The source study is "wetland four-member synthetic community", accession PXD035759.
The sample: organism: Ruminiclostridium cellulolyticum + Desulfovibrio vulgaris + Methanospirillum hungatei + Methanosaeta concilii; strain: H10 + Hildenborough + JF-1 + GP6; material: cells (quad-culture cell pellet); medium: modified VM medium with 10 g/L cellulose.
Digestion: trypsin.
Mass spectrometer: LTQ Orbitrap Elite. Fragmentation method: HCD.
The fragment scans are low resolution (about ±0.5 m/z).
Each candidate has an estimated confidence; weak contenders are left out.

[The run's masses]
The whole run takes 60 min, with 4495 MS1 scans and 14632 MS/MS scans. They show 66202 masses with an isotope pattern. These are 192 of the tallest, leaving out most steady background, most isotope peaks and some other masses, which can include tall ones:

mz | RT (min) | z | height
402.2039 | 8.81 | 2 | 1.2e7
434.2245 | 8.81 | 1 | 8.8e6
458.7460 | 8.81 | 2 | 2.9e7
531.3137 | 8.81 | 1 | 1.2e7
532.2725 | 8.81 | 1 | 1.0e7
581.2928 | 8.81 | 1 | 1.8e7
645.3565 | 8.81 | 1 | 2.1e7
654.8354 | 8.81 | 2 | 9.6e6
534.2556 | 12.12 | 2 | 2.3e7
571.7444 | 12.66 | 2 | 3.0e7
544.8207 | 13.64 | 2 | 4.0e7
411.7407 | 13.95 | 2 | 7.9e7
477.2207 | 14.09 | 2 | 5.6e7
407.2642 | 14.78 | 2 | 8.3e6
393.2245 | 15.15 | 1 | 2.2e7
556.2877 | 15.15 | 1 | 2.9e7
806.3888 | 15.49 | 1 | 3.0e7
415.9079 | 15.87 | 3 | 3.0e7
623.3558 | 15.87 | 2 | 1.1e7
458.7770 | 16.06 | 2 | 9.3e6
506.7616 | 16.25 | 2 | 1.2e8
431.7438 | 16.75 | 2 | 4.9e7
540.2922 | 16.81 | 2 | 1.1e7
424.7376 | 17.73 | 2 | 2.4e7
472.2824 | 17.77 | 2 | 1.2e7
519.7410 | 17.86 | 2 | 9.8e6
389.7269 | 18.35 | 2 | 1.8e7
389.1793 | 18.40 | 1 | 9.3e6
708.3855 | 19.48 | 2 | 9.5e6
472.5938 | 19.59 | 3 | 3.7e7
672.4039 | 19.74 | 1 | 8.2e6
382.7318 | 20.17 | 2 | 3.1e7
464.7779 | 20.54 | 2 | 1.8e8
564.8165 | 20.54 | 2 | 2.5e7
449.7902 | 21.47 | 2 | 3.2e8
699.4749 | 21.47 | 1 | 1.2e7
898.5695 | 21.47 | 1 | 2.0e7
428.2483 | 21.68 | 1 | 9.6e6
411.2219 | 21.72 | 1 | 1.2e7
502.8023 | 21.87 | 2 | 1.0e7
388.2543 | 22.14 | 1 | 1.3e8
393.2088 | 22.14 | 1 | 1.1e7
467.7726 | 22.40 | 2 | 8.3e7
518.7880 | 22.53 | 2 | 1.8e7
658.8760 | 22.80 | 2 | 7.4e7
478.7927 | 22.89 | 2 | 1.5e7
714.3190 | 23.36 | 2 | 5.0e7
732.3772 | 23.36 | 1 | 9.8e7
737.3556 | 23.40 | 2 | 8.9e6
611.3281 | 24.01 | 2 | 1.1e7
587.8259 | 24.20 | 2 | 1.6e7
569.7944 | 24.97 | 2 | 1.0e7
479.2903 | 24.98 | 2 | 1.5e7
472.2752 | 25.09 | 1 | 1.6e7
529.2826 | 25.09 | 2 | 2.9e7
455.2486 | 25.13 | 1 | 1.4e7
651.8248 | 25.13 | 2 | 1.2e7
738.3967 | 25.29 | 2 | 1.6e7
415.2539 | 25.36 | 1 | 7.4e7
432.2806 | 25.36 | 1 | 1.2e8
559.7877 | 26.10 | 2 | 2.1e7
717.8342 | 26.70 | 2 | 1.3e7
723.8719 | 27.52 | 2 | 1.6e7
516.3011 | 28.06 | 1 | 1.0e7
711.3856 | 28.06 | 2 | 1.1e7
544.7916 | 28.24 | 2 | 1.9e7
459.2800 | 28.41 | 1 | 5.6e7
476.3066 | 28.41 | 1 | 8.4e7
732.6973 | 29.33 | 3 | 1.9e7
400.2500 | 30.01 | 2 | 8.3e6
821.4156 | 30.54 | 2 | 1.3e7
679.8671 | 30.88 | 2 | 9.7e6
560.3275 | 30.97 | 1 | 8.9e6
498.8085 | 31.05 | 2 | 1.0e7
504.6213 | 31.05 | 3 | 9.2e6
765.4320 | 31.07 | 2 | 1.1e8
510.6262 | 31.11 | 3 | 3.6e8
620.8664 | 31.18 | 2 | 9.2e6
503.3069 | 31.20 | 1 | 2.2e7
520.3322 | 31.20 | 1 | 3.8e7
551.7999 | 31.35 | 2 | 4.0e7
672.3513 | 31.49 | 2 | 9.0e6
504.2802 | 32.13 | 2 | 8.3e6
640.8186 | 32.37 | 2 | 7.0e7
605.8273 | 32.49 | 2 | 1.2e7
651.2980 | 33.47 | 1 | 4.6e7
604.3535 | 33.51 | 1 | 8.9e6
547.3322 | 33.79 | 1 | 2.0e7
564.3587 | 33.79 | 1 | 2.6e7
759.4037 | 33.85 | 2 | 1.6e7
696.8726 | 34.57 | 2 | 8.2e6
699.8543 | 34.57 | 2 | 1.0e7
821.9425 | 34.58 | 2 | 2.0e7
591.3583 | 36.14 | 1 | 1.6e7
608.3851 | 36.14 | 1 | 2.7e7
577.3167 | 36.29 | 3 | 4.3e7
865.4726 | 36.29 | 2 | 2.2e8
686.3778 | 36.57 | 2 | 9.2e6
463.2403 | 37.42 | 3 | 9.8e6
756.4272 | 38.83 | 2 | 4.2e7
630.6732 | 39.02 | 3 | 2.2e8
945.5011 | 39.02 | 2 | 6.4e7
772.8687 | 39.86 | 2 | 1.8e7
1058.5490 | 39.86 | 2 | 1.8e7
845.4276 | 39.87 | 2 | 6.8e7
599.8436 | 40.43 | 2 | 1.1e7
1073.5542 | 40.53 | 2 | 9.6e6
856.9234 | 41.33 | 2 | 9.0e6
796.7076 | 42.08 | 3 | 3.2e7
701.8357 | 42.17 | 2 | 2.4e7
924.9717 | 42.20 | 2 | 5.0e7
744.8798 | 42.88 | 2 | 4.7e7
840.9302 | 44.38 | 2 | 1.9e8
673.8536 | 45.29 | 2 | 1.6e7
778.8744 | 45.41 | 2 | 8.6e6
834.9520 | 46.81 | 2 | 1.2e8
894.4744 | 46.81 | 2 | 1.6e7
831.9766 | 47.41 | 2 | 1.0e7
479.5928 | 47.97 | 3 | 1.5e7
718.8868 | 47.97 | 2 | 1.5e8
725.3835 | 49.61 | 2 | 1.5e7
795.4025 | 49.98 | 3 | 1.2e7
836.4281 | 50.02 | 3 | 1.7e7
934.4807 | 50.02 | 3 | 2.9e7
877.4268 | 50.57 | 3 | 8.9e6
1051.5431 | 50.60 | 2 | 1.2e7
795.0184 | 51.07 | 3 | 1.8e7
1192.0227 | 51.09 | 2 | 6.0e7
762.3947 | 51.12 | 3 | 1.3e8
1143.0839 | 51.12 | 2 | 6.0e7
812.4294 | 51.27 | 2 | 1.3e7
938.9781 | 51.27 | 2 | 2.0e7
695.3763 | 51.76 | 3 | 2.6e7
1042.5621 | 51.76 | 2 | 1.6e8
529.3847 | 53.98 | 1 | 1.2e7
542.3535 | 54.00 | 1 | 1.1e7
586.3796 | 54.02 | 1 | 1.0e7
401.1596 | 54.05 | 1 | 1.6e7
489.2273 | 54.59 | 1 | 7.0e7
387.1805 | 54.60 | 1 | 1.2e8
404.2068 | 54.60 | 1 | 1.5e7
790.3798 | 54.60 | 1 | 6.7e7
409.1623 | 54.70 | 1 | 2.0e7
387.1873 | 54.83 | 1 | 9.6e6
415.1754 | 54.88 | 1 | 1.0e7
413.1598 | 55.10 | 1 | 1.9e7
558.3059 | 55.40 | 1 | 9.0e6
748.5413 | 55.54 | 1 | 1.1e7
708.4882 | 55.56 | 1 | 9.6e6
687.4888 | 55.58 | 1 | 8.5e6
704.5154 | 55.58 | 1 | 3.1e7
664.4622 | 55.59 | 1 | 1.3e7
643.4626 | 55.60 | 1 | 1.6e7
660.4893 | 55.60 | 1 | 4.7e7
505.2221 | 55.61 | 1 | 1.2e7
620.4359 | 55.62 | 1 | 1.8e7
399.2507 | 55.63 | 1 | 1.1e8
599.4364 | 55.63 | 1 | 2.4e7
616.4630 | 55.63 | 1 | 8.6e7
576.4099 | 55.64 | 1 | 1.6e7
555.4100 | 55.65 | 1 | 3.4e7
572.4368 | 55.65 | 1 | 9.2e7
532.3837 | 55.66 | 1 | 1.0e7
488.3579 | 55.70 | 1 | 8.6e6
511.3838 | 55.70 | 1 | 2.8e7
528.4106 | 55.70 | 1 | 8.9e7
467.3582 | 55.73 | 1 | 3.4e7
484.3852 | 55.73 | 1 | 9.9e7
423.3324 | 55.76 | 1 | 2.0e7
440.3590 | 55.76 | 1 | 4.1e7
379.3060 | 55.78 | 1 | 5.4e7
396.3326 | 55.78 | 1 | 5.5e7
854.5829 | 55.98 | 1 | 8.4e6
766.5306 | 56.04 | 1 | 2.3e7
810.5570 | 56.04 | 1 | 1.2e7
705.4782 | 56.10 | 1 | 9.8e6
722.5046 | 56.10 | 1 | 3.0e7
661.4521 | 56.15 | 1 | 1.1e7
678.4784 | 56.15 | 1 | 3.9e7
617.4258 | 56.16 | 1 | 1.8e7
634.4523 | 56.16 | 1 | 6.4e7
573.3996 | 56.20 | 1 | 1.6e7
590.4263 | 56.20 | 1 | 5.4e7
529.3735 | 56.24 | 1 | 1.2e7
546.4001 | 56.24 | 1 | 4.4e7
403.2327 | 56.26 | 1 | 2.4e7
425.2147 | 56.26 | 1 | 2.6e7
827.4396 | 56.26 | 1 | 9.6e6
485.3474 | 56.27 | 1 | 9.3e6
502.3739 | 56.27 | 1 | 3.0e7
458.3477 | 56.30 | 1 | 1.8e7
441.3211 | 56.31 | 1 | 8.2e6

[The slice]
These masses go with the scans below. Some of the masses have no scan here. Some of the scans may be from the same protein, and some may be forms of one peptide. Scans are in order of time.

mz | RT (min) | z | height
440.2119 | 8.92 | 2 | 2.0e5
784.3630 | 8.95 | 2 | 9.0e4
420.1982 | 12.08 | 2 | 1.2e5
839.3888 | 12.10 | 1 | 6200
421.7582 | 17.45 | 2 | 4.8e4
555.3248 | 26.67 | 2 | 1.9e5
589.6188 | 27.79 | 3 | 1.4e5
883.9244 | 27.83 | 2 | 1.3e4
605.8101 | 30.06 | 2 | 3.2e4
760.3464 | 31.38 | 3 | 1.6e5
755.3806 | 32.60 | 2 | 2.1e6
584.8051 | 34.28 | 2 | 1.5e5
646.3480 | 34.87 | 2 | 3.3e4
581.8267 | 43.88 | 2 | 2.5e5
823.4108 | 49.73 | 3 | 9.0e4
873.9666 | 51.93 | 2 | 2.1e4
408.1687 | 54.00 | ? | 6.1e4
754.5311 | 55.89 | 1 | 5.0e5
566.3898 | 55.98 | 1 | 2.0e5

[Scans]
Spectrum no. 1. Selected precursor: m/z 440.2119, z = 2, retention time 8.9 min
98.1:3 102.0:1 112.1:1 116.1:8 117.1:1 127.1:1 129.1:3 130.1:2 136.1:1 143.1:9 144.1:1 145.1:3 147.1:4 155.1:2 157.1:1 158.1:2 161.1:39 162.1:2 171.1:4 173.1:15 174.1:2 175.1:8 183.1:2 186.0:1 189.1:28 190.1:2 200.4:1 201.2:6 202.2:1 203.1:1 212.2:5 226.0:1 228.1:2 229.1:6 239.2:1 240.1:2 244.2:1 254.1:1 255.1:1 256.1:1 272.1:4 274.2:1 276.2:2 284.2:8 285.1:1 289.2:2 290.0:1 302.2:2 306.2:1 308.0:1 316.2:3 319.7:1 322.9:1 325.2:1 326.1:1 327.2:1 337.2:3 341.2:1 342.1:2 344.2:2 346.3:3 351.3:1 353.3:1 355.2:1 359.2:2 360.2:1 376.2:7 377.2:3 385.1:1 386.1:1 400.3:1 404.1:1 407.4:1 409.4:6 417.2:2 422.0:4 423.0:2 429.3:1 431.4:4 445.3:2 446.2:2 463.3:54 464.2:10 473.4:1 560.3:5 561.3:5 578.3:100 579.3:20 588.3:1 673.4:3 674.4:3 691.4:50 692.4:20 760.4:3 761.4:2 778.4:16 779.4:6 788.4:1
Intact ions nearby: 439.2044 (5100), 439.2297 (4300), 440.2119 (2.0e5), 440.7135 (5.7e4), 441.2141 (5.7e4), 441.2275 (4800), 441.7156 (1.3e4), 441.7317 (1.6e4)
Peak labels: y1 = 175.1 | y2 = 289.2 | y3 = 376.2 | y4 = 463.3 | y5 = 578.3 | y6 = 691.4 | y6²⁺ = 346.3 | y7 = 778.4 | b2 = 189.1 | y1-NH3 = 158.1 | y2-NH3 = 272.1 | y3-NH3 = 359.2 | y4-NH3 = 446.2 | y5-H2O = 560.3 | y5-NH3 = 561.3 | y6-H2O = 673.4 | y7-H2O = 760.4 | b2-H2O = 171.1 | b3-H2O = 284.2 | a2 = 161.1 | y4+i = 464.2 | y5+i = 579.3 | y6+i = 692.4 | y7+i = 779.4
Top hit: TSIDSSNR
Reliability: confident, 99%

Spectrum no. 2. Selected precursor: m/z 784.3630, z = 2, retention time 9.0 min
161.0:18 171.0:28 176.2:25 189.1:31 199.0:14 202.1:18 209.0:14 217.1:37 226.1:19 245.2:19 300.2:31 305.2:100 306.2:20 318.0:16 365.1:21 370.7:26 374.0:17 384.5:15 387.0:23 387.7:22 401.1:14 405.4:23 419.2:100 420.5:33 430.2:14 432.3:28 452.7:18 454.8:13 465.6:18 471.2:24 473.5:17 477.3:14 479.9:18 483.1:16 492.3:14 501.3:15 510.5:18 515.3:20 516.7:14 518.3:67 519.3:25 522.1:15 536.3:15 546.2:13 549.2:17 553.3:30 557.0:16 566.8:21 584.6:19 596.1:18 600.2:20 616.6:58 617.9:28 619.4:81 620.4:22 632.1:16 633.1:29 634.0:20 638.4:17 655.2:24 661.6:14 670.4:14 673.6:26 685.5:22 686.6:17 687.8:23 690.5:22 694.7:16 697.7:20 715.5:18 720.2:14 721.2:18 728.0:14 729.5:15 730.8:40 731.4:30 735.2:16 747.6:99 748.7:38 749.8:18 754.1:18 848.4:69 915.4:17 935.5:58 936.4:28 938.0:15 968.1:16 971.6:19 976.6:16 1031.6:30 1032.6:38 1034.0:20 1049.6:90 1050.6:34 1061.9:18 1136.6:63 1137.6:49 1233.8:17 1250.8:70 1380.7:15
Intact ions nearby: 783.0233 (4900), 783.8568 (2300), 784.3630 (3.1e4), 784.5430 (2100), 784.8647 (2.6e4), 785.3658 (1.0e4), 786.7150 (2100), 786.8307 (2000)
Peak labels: y3 = 305.2 | y4 = 419.2 | y5 = 518.3 | y6 = 619.4 | y7 = 747.6 | y8 = 848.4 | y9 = 935.5 | y10 = 1049.6 | y11 = 1136.6 | y12 = 1250.8 | y13²⁺ = 690.5 | b2 = 189.1 | b4 = 432.3 | y7-H2O = 729.5 | y10-H2O = 1031.6 | b3-H2O = 300.2 | y5-NH3 or b5-H2O = 501.3 | y10-NH3 or b10-H2O = 1032.6 | y6+i = 620.4 | y7+i = 748.7 | y9+i = 936.4 | y10+i = 1050.6 | y11+i = 1137.6
Top hit: TSENSNSTQTVNSAK
Reliability: confident, 99%

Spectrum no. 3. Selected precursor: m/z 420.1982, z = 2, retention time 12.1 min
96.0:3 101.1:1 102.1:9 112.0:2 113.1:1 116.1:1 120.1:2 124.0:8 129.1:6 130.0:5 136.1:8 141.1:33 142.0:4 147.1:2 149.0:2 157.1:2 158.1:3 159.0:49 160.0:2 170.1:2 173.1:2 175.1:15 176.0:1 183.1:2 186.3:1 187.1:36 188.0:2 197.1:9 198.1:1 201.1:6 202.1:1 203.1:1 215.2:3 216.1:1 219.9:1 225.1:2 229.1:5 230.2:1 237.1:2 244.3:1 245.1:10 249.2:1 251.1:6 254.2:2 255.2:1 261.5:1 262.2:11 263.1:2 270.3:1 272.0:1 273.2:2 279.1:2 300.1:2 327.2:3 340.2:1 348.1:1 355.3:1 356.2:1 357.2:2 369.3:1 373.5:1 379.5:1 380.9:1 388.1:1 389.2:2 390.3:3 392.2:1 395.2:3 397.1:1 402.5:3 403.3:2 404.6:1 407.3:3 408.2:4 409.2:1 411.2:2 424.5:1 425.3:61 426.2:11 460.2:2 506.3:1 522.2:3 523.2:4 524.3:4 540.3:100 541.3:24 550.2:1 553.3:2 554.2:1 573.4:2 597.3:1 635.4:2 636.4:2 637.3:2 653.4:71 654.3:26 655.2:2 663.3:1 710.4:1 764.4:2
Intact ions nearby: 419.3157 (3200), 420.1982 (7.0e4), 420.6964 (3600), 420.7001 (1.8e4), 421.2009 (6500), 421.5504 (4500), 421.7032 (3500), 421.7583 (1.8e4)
Peak labels: y1 = 175.1 | y2 = 262.2 | y3 = 425.3 | y4 = 540.3 | y5 = 653.4 | y5²⁺ = 327.2 | b2 = 187.1 | y1-NH3 = 158.1 | y2-NH3 = 245.1 | y3-H2O = 407.3 | y3-NH3 = 408.2 | y4-H2O = 522.2 | y4-NH3 = 523.2 | y5-NH3 = 636.4 | a2 = 159.0 | prec-H2O²⁺ = 411.2 | Y immonium = 136.1 | y3-NH3+i = 409.2 | y3+i = 426.2 | y4+i = 541.3 | y5+i = 654.3
Top hit: GEIDYSR
Reliability: confident, 99%

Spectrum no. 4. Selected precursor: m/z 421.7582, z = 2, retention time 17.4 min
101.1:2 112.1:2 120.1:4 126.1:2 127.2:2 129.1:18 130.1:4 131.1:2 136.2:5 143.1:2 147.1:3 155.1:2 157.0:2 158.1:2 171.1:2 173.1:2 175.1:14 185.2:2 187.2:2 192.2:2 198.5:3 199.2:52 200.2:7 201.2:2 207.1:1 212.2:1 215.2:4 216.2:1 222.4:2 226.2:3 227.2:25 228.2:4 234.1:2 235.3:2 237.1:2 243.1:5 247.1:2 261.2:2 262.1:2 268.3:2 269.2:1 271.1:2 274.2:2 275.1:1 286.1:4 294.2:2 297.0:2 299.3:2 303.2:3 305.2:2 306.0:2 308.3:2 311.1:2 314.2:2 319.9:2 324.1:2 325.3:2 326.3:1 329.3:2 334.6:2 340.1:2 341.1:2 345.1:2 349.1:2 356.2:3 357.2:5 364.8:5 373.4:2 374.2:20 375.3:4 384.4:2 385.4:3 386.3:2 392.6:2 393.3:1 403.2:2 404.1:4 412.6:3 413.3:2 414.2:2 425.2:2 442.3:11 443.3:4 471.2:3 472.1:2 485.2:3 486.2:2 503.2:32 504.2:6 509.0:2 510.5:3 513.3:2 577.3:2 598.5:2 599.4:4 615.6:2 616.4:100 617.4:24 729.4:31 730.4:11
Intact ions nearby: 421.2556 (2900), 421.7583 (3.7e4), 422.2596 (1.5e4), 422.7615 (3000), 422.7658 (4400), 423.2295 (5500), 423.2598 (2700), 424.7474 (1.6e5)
Peak labels: y1 = 175.1 | y2 = 303.2 | y3 = 374.2 | y4 = 503.2 | y5 = 616.4 | y6 = 729.4 | b2 = 227.2 | y1-NH3 = 158.1 | y2-NH3 = 286.1 | y4-H2O = 485.2 | a2 = 199.2 | y3+i = 375.3 | y4+i = 504.2 | y5+i = 617.4 | y6+i = 730.4
Top hit: ILLEAQR
Reliability: confident, 99%

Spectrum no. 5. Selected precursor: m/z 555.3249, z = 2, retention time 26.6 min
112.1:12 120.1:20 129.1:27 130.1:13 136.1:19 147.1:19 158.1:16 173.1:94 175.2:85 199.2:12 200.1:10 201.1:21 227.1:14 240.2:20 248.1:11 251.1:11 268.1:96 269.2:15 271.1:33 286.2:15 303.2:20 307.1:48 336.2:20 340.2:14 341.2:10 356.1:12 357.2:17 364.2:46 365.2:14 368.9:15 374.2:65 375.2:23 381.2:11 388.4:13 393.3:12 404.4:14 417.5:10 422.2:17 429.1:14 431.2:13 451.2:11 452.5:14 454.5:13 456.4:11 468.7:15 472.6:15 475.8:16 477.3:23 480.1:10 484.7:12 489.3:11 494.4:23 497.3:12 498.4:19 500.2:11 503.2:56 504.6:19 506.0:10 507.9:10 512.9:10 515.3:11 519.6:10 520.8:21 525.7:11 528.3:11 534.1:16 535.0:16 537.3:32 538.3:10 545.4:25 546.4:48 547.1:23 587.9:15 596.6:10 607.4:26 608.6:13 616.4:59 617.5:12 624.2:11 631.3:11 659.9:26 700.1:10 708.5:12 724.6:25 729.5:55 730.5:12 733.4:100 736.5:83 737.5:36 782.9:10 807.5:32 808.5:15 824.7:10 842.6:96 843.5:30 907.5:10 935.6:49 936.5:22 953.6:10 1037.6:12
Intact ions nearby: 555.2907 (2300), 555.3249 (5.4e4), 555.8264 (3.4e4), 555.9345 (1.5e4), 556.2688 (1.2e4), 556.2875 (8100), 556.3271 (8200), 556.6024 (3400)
Against scan 4, the neutral mass is about 267.13 Da heavier. Recurring here: scan 4's y1, y2, y3, y4, y5 and y6. Shifted by that mass: that scan's b2 to 494.4 (b4 here).
Peak labels: y1 = 175.2 | y2 = 303.2 | y3 = 374.2 | y4 = 503.2 | y5 = 616.4 | y6 = 729.5 | y7 = 842.6 | b1 = 112.1 | b2 = 268.1 | b3 = 381.2 | b4 = 494.4 | b5 = 607.4 | b6 = 736.5 | b7 = 807.5 | b8 = 935.6 | y2-NH3 = 286.2 | b2-NH3 = 251.1 | b3-NH3 = 364.2 | a2 = 240.2 | prec-H2O²⁺ = 546.4 | b3-NH3+i = 365.2 | y3+i = 375.2 | b5+i = 608.6 | y5+i = 617.5 | y6+i = 730.5 | b6+i = 737.5 | b7+i = 808.5 | y7+i = 843.5 | b8+i = 936.5
Top hit: (pyro)-QRILLEAQR
Reliability: confident, 99%

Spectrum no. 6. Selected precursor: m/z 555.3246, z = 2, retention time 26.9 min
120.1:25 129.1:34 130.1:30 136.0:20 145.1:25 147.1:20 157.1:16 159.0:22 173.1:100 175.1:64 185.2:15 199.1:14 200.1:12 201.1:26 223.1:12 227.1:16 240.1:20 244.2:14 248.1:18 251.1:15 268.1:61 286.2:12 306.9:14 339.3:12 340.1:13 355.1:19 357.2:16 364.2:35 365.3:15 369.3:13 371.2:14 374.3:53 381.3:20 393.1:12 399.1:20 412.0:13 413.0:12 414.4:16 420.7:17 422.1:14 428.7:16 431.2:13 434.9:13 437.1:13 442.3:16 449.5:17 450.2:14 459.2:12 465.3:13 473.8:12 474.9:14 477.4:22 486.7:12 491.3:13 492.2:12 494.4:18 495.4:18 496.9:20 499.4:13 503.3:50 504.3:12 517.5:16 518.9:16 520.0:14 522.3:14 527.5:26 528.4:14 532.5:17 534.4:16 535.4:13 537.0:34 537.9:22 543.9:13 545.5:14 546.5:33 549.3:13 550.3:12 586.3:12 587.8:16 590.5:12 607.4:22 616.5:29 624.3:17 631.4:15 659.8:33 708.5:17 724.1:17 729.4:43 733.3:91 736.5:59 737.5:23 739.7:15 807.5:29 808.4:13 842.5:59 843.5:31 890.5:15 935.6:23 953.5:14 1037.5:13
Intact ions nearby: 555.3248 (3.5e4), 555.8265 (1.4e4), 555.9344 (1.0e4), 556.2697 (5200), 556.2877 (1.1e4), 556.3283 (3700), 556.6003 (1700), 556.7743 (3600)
The same precursor as scan 5 and at about the same time. Recurring here: that scan's b7, b8, y1, y3, y4, y5, y6 and y7.
Peak labels: y1 = 175.1 | y3 = 374.3 | y4 = 503.3 | y5 = 616.5 | y6 = 729.4 | y7 = 842.5 | b2 = 268.1 | b3 = 381.3 | b4 = 494.4 | b5 = 607.4 | b6 = 736.5 | b7 = 807.5 | b8 = 935.6 | y1-H2O = 157.1 | y2-NH3 = 286.2 | y3-NH3 = 357.2 | b2-NH3 = 251.1 | b3-NH3 = 364.2 | a2 = 240.1 | prec-H2O²⁺ = 546.5 | y4+i = 504.3 | b6+i = 737.5 | b7+i = 808.4 | y7+i = 843.5
Top hit: (pyro)-QRILLEAQR
Reliability: confident, 99%

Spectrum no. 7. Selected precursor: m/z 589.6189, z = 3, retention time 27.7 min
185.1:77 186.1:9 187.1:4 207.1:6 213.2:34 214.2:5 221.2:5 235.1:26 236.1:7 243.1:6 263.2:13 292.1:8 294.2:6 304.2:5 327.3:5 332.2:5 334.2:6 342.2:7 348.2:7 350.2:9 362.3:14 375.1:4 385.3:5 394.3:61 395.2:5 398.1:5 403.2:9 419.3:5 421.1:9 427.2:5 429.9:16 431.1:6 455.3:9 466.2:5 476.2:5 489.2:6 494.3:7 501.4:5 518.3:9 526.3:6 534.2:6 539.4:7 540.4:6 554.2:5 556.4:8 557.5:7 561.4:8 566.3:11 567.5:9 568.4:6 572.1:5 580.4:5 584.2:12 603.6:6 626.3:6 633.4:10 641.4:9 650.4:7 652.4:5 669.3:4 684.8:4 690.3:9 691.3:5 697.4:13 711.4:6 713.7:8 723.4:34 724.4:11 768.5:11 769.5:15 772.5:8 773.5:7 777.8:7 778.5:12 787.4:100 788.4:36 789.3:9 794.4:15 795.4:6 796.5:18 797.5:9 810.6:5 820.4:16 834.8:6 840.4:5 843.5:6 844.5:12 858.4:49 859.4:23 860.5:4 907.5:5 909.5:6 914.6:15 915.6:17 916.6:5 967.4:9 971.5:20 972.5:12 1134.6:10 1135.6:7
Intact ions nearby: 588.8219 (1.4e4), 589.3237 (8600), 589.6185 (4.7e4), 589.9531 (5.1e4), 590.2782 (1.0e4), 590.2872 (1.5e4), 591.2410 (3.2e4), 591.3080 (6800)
Peak labels: y2 = 294.2 | y4 = 518.3 | y6 = 690.3 | y7 = 787.4 | y7²⁺ = 394.3 | y8 = 858.4 | y8²⁺ = 429.9 | y9 = 971.5 | y12²⁺ = 684.8 | b2 = 213.2 | b3 = 342.2 | b7 = 796.5 | b8 = 909.5 | b8²⁺ = 455.3 | y8-H2O = 840.4 | a2 = 185.1 | b6 or y5 = 633.4 | y10 or b11 = 1134.6 | y7+i = 788.4 | b7+i = 797.5 | y8+i = 859.4 | y9+i = 972.5
Top hit: VLEGYAYIAPGDSHM(ox)K
Reliability: confident, 99%

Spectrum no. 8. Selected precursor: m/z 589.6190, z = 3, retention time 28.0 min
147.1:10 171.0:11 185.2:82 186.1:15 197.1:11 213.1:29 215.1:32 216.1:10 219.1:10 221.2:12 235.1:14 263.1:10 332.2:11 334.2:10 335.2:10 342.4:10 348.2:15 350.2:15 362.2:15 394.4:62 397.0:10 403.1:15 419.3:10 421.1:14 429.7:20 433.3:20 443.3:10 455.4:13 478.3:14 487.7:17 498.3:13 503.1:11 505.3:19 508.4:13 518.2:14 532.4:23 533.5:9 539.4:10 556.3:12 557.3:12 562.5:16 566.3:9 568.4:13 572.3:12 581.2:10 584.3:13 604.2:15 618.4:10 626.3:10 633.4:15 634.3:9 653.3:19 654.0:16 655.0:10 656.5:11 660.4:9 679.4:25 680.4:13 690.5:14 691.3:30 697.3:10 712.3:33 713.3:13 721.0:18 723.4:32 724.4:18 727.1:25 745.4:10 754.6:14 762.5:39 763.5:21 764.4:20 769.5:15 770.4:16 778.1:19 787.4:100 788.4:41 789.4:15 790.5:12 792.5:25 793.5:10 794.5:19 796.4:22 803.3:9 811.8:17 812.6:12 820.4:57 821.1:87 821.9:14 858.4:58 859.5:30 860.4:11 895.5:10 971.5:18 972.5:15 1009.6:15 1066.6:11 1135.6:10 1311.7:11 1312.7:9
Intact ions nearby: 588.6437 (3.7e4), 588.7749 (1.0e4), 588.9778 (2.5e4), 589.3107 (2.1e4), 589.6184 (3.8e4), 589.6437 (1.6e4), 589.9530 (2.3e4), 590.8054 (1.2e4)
Same precursor as scan 7 and at about the same time. The peaks in common include scan 7's b8²⁺, y4, y6, y7, y7²⁺, y8, y8²⁺ and y9.
Peak labels: y1 = 147.1 | y4 = 518.2 | y6 = 690.5 | y7 = 787.4 | y7²⁺ = 394.4 | y8 = 858.4 | y8²⁺ = 429.7 | y9 = 971.5 | y14²⁺ = 778.1 | b2 = 213.1 | b3 = 342.4 | b7 = 796.4 | b8²⁺ = 455.4 | b10²⁺ = 539.4 | a2 = 185.2 | b6 or y5 = 633.4 | y7+i = 788.4 | y8+i = 859.5
Top hit: VLEGYAYIAPGDSHM(ox)K
Reliability: confident, 99%

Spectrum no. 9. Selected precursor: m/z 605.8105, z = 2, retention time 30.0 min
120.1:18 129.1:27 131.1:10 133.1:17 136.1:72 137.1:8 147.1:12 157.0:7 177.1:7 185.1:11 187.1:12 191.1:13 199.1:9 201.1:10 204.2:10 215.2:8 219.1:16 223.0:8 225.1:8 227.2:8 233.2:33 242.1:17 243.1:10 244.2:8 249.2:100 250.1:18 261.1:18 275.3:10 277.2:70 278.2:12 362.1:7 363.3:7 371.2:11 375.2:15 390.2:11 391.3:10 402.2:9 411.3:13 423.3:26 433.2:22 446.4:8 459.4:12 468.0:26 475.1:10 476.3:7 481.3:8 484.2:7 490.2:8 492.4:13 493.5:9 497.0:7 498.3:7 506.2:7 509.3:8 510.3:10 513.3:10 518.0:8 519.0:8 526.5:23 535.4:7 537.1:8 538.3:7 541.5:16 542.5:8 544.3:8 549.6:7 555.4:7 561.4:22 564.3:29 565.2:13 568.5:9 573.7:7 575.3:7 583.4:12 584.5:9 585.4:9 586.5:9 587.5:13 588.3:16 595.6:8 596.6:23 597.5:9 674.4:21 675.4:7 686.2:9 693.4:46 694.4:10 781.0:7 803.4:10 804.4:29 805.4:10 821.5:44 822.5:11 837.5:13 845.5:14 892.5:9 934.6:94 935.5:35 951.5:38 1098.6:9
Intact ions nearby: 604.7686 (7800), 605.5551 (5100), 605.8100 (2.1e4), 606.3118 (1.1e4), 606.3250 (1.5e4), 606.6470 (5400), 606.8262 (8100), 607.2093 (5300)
Peak labels: y1 = 147.1 | y2 = 204.2 | y3 = 275.3 | y5 = 433.2 | y6 = 564.3 | y7 = 693.4 | y8 = 821.5 | y8²⁺ = 411.3 | y9 = 934.6 | y9²⁺ = 468.0 | b2 = 277.2 | b3 = 390.2 | y2-NH3 = 187.1 | y8-H2O = 803.4 | y8-NH3 = 804.4 | a2 = 249.2 | y6+i = 565.2 | y7+i = 694.4 | y8-NH3+i = 805.4 | y8+i = 822.5 | y9+i = 935.5
Top hit: YLLQEMGTAGK
Reliability: confident, 98%

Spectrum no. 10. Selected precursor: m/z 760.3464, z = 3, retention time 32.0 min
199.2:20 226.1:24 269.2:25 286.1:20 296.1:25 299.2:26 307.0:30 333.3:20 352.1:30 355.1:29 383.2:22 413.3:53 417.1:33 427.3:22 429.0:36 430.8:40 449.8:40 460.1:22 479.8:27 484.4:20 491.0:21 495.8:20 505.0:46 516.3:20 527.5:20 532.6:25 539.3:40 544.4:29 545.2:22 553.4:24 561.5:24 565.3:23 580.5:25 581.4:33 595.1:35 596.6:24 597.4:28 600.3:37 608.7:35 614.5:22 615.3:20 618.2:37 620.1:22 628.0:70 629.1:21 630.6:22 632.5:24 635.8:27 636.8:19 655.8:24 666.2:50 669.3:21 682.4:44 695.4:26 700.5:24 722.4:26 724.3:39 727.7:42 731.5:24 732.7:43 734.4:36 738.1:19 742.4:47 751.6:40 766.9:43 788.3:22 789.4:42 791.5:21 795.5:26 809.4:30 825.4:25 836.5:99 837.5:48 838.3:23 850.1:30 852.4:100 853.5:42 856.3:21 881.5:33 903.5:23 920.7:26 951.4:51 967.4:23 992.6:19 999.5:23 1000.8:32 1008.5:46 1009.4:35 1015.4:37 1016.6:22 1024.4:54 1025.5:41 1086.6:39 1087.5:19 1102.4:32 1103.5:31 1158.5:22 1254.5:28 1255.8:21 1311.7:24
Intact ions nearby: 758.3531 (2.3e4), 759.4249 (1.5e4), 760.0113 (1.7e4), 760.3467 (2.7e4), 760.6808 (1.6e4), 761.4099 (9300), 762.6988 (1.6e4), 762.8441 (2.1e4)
Peak labels: -
Top hit: no reliable match

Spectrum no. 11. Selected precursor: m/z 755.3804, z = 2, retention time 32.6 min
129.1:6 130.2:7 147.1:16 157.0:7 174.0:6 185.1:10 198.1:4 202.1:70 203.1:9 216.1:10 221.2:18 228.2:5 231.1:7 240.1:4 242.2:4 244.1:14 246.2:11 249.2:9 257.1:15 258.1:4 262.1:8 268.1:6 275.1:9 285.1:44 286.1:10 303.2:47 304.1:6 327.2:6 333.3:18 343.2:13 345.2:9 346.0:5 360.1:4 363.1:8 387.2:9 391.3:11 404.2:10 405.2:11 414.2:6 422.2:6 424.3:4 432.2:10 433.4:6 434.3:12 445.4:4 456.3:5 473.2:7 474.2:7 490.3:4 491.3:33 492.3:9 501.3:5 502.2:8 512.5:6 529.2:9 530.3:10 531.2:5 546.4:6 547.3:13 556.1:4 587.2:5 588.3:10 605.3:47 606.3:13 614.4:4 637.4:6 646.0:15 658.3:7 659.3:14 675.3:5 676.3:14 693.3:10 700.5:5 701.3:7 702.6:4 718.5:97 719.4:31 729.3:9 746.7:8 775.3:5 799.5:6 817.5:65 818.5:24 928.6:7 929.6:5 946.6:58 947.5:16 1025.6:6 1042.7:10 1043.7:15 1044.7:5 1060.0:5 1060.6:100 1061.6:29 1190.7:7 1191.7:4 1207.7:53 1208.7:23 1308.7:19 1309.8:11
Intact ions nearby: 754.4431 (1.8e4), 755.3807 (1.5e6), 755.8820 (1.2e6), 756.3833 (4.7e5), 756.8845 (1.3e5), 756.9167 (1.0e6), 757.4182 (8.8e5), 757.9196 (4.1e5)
Peak labels: y1 = 147.1 | y2 = 246.2 | y3 = 333.3 | y4 = 434.3 | y5 = 491.3 | y6 = 605.3 | y7 = 718.5 | y8 = 817.5 | y9 = 946.6 | y10 = 1060.6 | y11 = 1207.7 | y12 = 1308.7 | b2 = 202.1 | b3 = 303.2 | b6 = 693.3 | y1-H2O = 129.1 | y1-NH3 = 130.2 | y2-H2O = 228.2 | y6-NH3 = 588.3 | y7-NH3 = 701.3 | y8-H2O = 799.5 | y9-H2O = 928.6 | y10-NH3 = 1043.7 | y11-NH3 = 1190.7 | y12-H2O²⁺ = 646.0 | b2-NH3 = 185.1 | b3-H2O = 285.1 | b4-H2O = 432.2 | b5-H2O = 546.4 | b5-NH3 = 547.3 | b6-H2O = 675.3 | b6-NH3 = 676.3 | b7-NH3 = 775.3 | a3 = 275.1 | a4 = 422.2 | prec-H2O²⁺ = 746.7 | y5+i = 492.3 | y6+i = 606.3 | y7+i = 719.4 | y8+i = 818.5 | y9+i = 947.5 | y10-NH3+i = 1044.7 | y10+i = 1061.6 | y11-NH3+i = 1191.7 | y11+i = 1208.7 | y12+i = 1309.8
Top hit: SNTFNEVLNGTSVK
Reliability: confident, 99%

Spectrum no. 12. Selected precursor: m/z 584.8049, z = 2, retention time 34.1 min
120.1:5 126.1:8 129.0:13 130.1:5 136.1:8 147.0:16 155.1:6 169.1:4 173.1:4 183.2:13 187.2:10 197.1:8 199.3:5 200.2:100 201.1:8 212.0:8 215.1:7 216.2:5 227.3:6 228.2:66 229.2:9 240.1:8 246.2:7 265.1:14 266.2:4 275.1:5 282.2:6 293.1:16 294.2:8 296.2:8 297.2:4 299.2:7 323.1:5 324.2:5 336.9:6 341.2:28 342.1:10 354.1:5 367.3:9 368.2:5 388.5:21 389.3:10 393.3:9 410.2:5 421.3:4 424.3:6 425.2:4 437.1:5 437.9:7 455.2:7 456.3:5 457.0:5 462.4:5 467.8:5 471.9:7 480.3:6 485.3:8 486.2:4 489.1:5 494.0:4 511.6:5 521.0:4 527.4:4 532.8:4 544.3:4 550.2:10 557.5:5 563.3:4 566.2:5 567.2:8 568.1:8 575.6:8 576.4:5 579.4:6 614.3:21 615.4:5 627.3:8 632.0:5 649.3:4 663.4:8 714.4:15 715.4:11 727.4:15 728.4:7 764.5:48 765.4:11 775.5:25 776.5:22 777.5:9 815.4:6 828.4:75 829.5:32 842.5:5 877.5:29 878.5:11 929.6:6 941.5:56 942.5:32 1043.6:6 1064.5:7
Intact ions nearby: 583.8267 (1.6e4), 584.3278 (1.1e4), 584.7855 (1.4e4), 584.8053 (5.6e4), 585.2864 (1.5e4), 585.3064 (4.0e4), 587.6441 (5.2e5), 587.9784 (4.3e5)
Peak labels: y3 = 485.3 | y4 = 614.3 | y5 = 727.4 | y6 = 828.4 | y7 = 941.5 | b2 = 228.2 | b3 = 341.2 | b4-H2O = 424.3 | a2 = 200.2 | a5 = 527.4 | Y immonium = 136.1 | y4+i = 615.4 | y5+i = 728.4 | y6+i = 829.5 | y7+i = 942.5
Top hit: NLITLEM(ox)YR
Reliability: confident, 99%

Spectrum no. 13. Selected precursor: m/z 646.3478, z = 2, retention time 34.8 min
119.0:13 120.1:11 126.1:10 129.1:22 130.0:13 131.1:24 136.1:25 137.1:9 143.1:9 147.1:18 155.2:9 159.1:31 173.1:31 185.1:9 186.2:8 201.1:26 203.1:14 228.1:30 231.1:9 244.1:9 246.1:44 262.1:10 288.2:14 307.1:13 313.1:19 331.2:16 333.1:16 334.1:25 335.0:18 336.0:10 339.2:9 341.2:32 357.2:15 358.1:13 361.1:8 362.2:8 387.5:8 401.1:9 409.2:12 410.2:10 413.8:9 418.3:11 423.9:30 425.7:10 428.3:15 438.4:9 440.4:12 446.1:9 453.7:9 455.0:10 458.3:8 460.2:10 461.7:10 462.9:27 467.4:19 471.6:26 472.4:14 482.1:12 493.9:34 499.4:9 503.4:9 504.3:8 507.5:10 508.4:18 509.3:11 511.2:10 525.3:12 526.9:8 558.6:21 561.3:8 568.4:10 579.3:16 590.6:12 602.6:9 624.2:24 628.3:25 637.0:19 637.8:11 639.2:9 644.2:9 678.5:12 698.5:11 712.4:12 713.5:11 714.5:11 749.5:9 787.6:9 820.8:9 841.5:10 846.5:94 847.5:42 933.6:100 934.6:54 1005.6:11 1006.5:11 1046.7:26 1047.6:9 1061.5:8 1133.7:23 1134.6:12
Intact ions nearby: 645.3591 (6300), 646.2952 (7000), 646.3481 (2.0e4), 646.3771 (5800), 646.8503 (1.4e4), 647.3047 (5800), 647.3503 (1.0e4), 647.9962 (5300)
Peak labels: y1 = 147.1 | y2 = 262.1 | y3 = 409.2 | y4 = 508.4 | y5 = 579.3 | y6 = 678.5 | y7 = 749.5 | y8 = 846.5 | y8²⁺ = 423.9 | y9 = 933.6 | y10 = 1046.7 | y11 = 1133.7 | b2 = 159.1 | b3 = 246.1 | y1-H2O = 129.1 | y5-H2O = 561.3 | b3-H2O = 228.1 | b4-H2O = 341.2 | b5-H2O = 428.3 | b6-H2O = 525.3 | a2 = 131.1 | a4 = 331.2 | F immonium = 120.1 | y8+i = 847.5 | y9+i = 934.6 | y10+i = 1047.6 | y11+i = 1134.6
Top hit: SASISPAVAVFDK
Reliability: confident, 99%

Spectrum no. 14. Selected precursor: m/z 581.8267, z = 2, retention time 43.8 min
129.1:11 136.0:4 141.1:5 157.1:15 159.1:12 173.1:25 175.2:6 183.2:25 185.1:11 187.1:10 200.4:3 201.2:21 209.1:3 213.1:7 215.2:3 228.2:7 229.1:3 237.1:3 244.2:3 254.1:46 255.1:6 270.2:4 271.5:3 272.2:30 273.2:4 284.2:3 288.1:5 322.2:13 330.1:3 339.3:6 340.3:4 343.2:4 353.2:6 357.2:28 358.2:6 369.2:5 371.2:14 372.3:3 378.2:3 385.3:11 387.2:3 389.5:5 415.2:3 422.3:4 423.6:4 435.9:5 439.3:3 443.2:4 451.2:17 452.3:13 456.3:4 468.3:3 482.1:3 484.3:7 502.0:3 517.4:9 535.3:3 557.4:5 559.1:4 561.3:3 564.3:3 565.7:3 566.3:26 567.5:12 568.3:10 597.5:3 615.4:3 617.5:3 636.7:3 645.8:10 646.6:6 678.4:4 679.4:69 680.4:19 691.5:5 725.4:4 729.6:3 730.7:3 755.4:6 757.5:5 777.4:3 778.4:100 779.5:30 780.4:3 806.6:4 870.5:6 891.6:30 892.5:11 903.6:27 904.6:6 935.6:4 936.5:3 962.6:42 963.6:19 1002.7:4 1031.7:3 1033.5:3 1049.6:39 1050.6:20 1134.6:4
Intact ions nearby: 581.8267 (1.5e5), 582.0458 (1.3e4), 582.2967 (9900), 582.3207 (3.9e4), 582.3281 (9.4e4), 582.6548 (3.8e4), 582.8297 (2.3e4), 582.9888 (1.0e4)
Peak labels: y1 = 175.2 | y2 = 322.2 | y3 = 451.2 | y4 = 566.3 | y5 = 679.4 | y6 = 778.4 | y7 = 891.6 | y8 = 962.6 | y9 = 1049.6 | b2 = 201.2 | b3 = 272.2 | b4 = 385.3 | b5 = 484.3 | b6 = 597.5 | y1-H2O = 157.1 | y9-H2O = 1031.7 | b2-H2O = 183.2 | b3-H2O = 254.1 | a2 = 173.1 | a3 = 244.2 | a4 = 357.2 | a5 = 456.3 | y5+i = 680.4 | y6+i = 779.5 | y7+i = 892.5 | y8+i = 963.6 | y9+i = 1050.6
Top hit: ISAIVLDEFR
Reliability: confident, 99%

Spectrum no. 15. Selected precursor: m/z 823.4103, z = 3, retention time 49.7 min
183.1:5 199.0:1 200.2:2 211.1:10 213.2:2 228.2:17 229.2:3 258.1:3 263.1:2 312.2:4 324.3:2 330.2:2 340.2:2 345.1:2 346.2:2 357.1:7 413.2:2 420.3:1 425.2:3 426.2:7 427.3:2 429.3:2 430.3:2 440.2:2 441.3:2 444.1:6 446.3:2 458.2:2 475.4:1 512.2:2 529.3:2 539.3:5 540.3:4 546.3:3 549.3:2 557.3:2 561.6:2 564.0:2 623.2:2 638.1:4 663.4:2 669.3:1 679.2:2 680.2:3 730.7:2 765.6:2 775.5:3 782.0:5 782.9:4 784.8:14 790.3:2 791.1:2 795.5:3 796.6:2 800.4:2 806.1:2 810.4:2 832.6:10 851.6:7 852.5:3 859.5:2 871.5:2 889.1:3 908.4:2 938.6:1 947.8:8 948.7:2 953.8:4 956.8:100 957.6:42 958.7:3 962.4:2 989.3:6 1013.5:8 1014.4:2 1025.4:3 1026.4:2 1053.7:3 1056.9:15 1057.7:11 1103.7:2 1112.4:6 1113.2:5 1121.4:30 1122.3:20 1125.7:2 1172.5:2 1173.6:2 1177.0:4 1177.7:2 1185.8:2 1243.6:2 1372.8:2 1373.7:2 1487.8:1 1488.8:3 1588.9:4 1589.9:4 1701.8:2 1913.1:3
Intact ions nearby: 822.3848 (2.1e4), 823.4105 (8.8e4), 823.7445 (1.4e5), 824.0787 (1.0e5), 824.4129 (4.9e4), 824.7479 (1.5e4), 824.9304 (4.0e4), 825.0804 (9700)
Peak labels: y9 = 1025.4 | y11 = 1243.6 | y14 = 1588.9 | y15²⁺ = 851.6 | y17²⁺ = 956.8 | y17³⁺ = 638.1 | y18²⁺ = 1013.5 | y19²⁺ = 1056.9 | y20²⁺ = 1121.4 | b2 = 228.2 | b3 = 357.1 | b4 = 444.1 | b5 = 557.3 | b19²⁺ = 1053.7 | y2-H2O = 258.1 | y3-H2O = 345.1 | b4-H2O = 426.2 | b5-H2O = 539.3 | a2 = 200.2 | a5 = 529.3 | y21-H2O³⁺ or y21-NH3³⁺ = 784.8 | y17-H2O²⁺ or y17-NH3²⁺ = 947.8 | b4-H2O+i = 427.3 | y9+i = 1026.4 | y14+i = 1589.9
Top hit: VQESIPILTDEAFSKFNEGSEK
Reliability: confident, 99%

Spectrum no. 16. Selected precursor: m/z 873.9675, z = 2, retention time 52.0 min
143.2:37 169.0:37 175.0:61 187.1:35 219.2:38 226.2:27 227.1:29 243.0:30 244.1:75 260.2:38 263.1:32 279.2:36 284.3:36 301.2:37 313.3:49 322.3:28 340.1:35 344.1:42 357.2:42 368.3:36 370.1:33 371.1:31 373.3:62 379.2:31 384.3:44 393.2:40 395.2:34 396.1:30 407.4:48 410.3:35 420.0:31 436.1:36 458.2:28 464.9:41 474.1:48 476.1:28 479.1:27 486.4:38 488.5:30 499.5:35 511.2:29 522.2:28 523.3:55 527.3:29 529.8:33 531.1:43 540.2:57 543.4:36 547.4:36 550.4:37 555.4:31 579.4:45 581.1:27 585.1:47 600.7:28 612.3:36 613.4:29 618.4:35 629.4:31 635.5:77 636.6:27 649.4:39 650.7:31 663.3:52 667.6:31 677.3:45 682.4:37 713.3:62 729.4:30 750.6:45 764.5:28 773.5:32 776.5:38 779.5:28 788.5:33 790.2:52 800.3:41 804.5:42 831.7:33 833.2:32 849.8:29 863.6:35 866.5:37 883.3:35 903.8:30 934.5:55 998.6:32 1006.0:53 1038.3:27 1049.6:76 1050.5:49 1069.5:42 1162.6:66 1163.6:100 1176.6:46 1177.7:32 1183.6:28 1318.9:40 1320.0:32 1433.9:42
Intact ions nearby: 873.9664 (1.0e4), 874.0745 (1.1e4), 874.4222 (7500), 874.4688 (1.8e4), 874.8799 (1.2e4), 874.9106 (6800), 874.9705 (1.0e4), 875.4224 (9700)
Peak labels: y2 = 260.2 | y3 = 373.3 | y5 = 635.5 | y6 = 750.6 | y7 = 863.6 | y8 = 934.5 | y9 = 1049.6 | y10 = 1162.6 | y12 = 1318.9 | y13 = 1433.9 | b5 = 486.4 | b6 = 585.1 | a5 = 458.2 | y5+i = 636.6 | y9+i = 1050.5 | y12+i = 1320.0
Top hit: ANQDGVIDALDYVILK
Reliability: confident, 99%

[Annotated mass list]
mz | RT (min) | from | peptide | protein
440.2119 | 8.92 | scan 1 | TSIDSSNR | Lipoprotein (B8I2C2)
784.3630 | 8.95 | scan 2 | TSENSNSTQTVNSAK | Lipoprotein (B8I2C2)
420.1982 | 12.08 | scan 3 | GEIDYSR | Ribosome biogenesis GTPase A (B8I7T8)
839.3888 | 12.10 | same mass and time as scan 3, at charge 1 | GEIDYSR | Ribosome biogenesis GTPase A (B8I7T8)
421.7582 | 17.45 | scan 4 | ILLEAQR | H+-ATPase subunit H (B8I384)
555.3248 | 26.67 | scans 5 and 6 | (pyro)-QRILLEAQR | H+-ATPase subunit H (B8I384)
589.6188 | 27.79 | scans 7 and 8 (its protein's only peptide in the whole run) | VLEGYAYIAPGDSHM(ox)K | cheB (rests on one peptide)
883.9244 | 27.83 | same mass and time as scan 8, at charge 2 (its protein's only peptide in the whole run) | VLEGYAYIAPGDSHM(ox)K | cheB (rests on one peptide)
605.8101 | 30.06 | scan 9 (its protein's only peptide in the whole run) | YLLQEMGTAGK | eif2b (rests on one peptide)
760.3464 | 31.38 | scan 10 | no label | -
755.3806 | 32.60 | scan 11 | SNTFNEVLNGTSVK | cellulase (B8I5U7)
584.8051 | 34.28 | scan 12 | NLITLEM(ox)YR | Carboxyl-terminal protease (B8I597)
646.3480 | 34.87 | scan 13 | SASISPAVAVFDK | cellulase (B8I5U7)
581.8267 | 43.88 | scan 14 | ISAIVLDEFR | Ribosome biogenesis GTPase A (B8I7T8)
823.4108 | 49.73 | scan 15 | VQESIPILTDEAFSKFNEGSEK | Carboxyl-terminal protease (B8I597)
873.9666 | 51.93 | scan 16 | ANQDGVIDALDYVILK | cellulase (B8I5U7)
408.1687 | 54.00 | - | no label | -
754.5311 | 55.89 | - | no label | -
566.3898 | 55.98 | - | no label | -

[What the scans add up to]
- Scans 1 and 2: 2 peptides of Lipoprotein (Ccel_1563, B8I2C2). These scans cover residues 23-30 and 56-70 of its 230 residues.
- Scans 3 and 14: 2 peptides of Ribosome biogenesis GTPase A (Ccel_0716, B8I7T8). These scans cover residues 255-271 of its 292 residues.
- Scans 4, 5 and 6: 2 peptides of H+-ATPase subunit H (Ccel_1879, B8I384). These scans cover residues 59-67 of its 145 residues.
- Scans 11, 13 and 16: 3 peptides of cellulase (Ccel_0379, B8I5U7). These scans cover residues 474-486, 502-515 and 669-684 of its 732 residues.
- Scans 12 and 15: 2 peptides of Carboxyl-terminal protease (Ccel_0290, B8I597). These scans cover residues 168-176 and 315-336 of its 488 residues.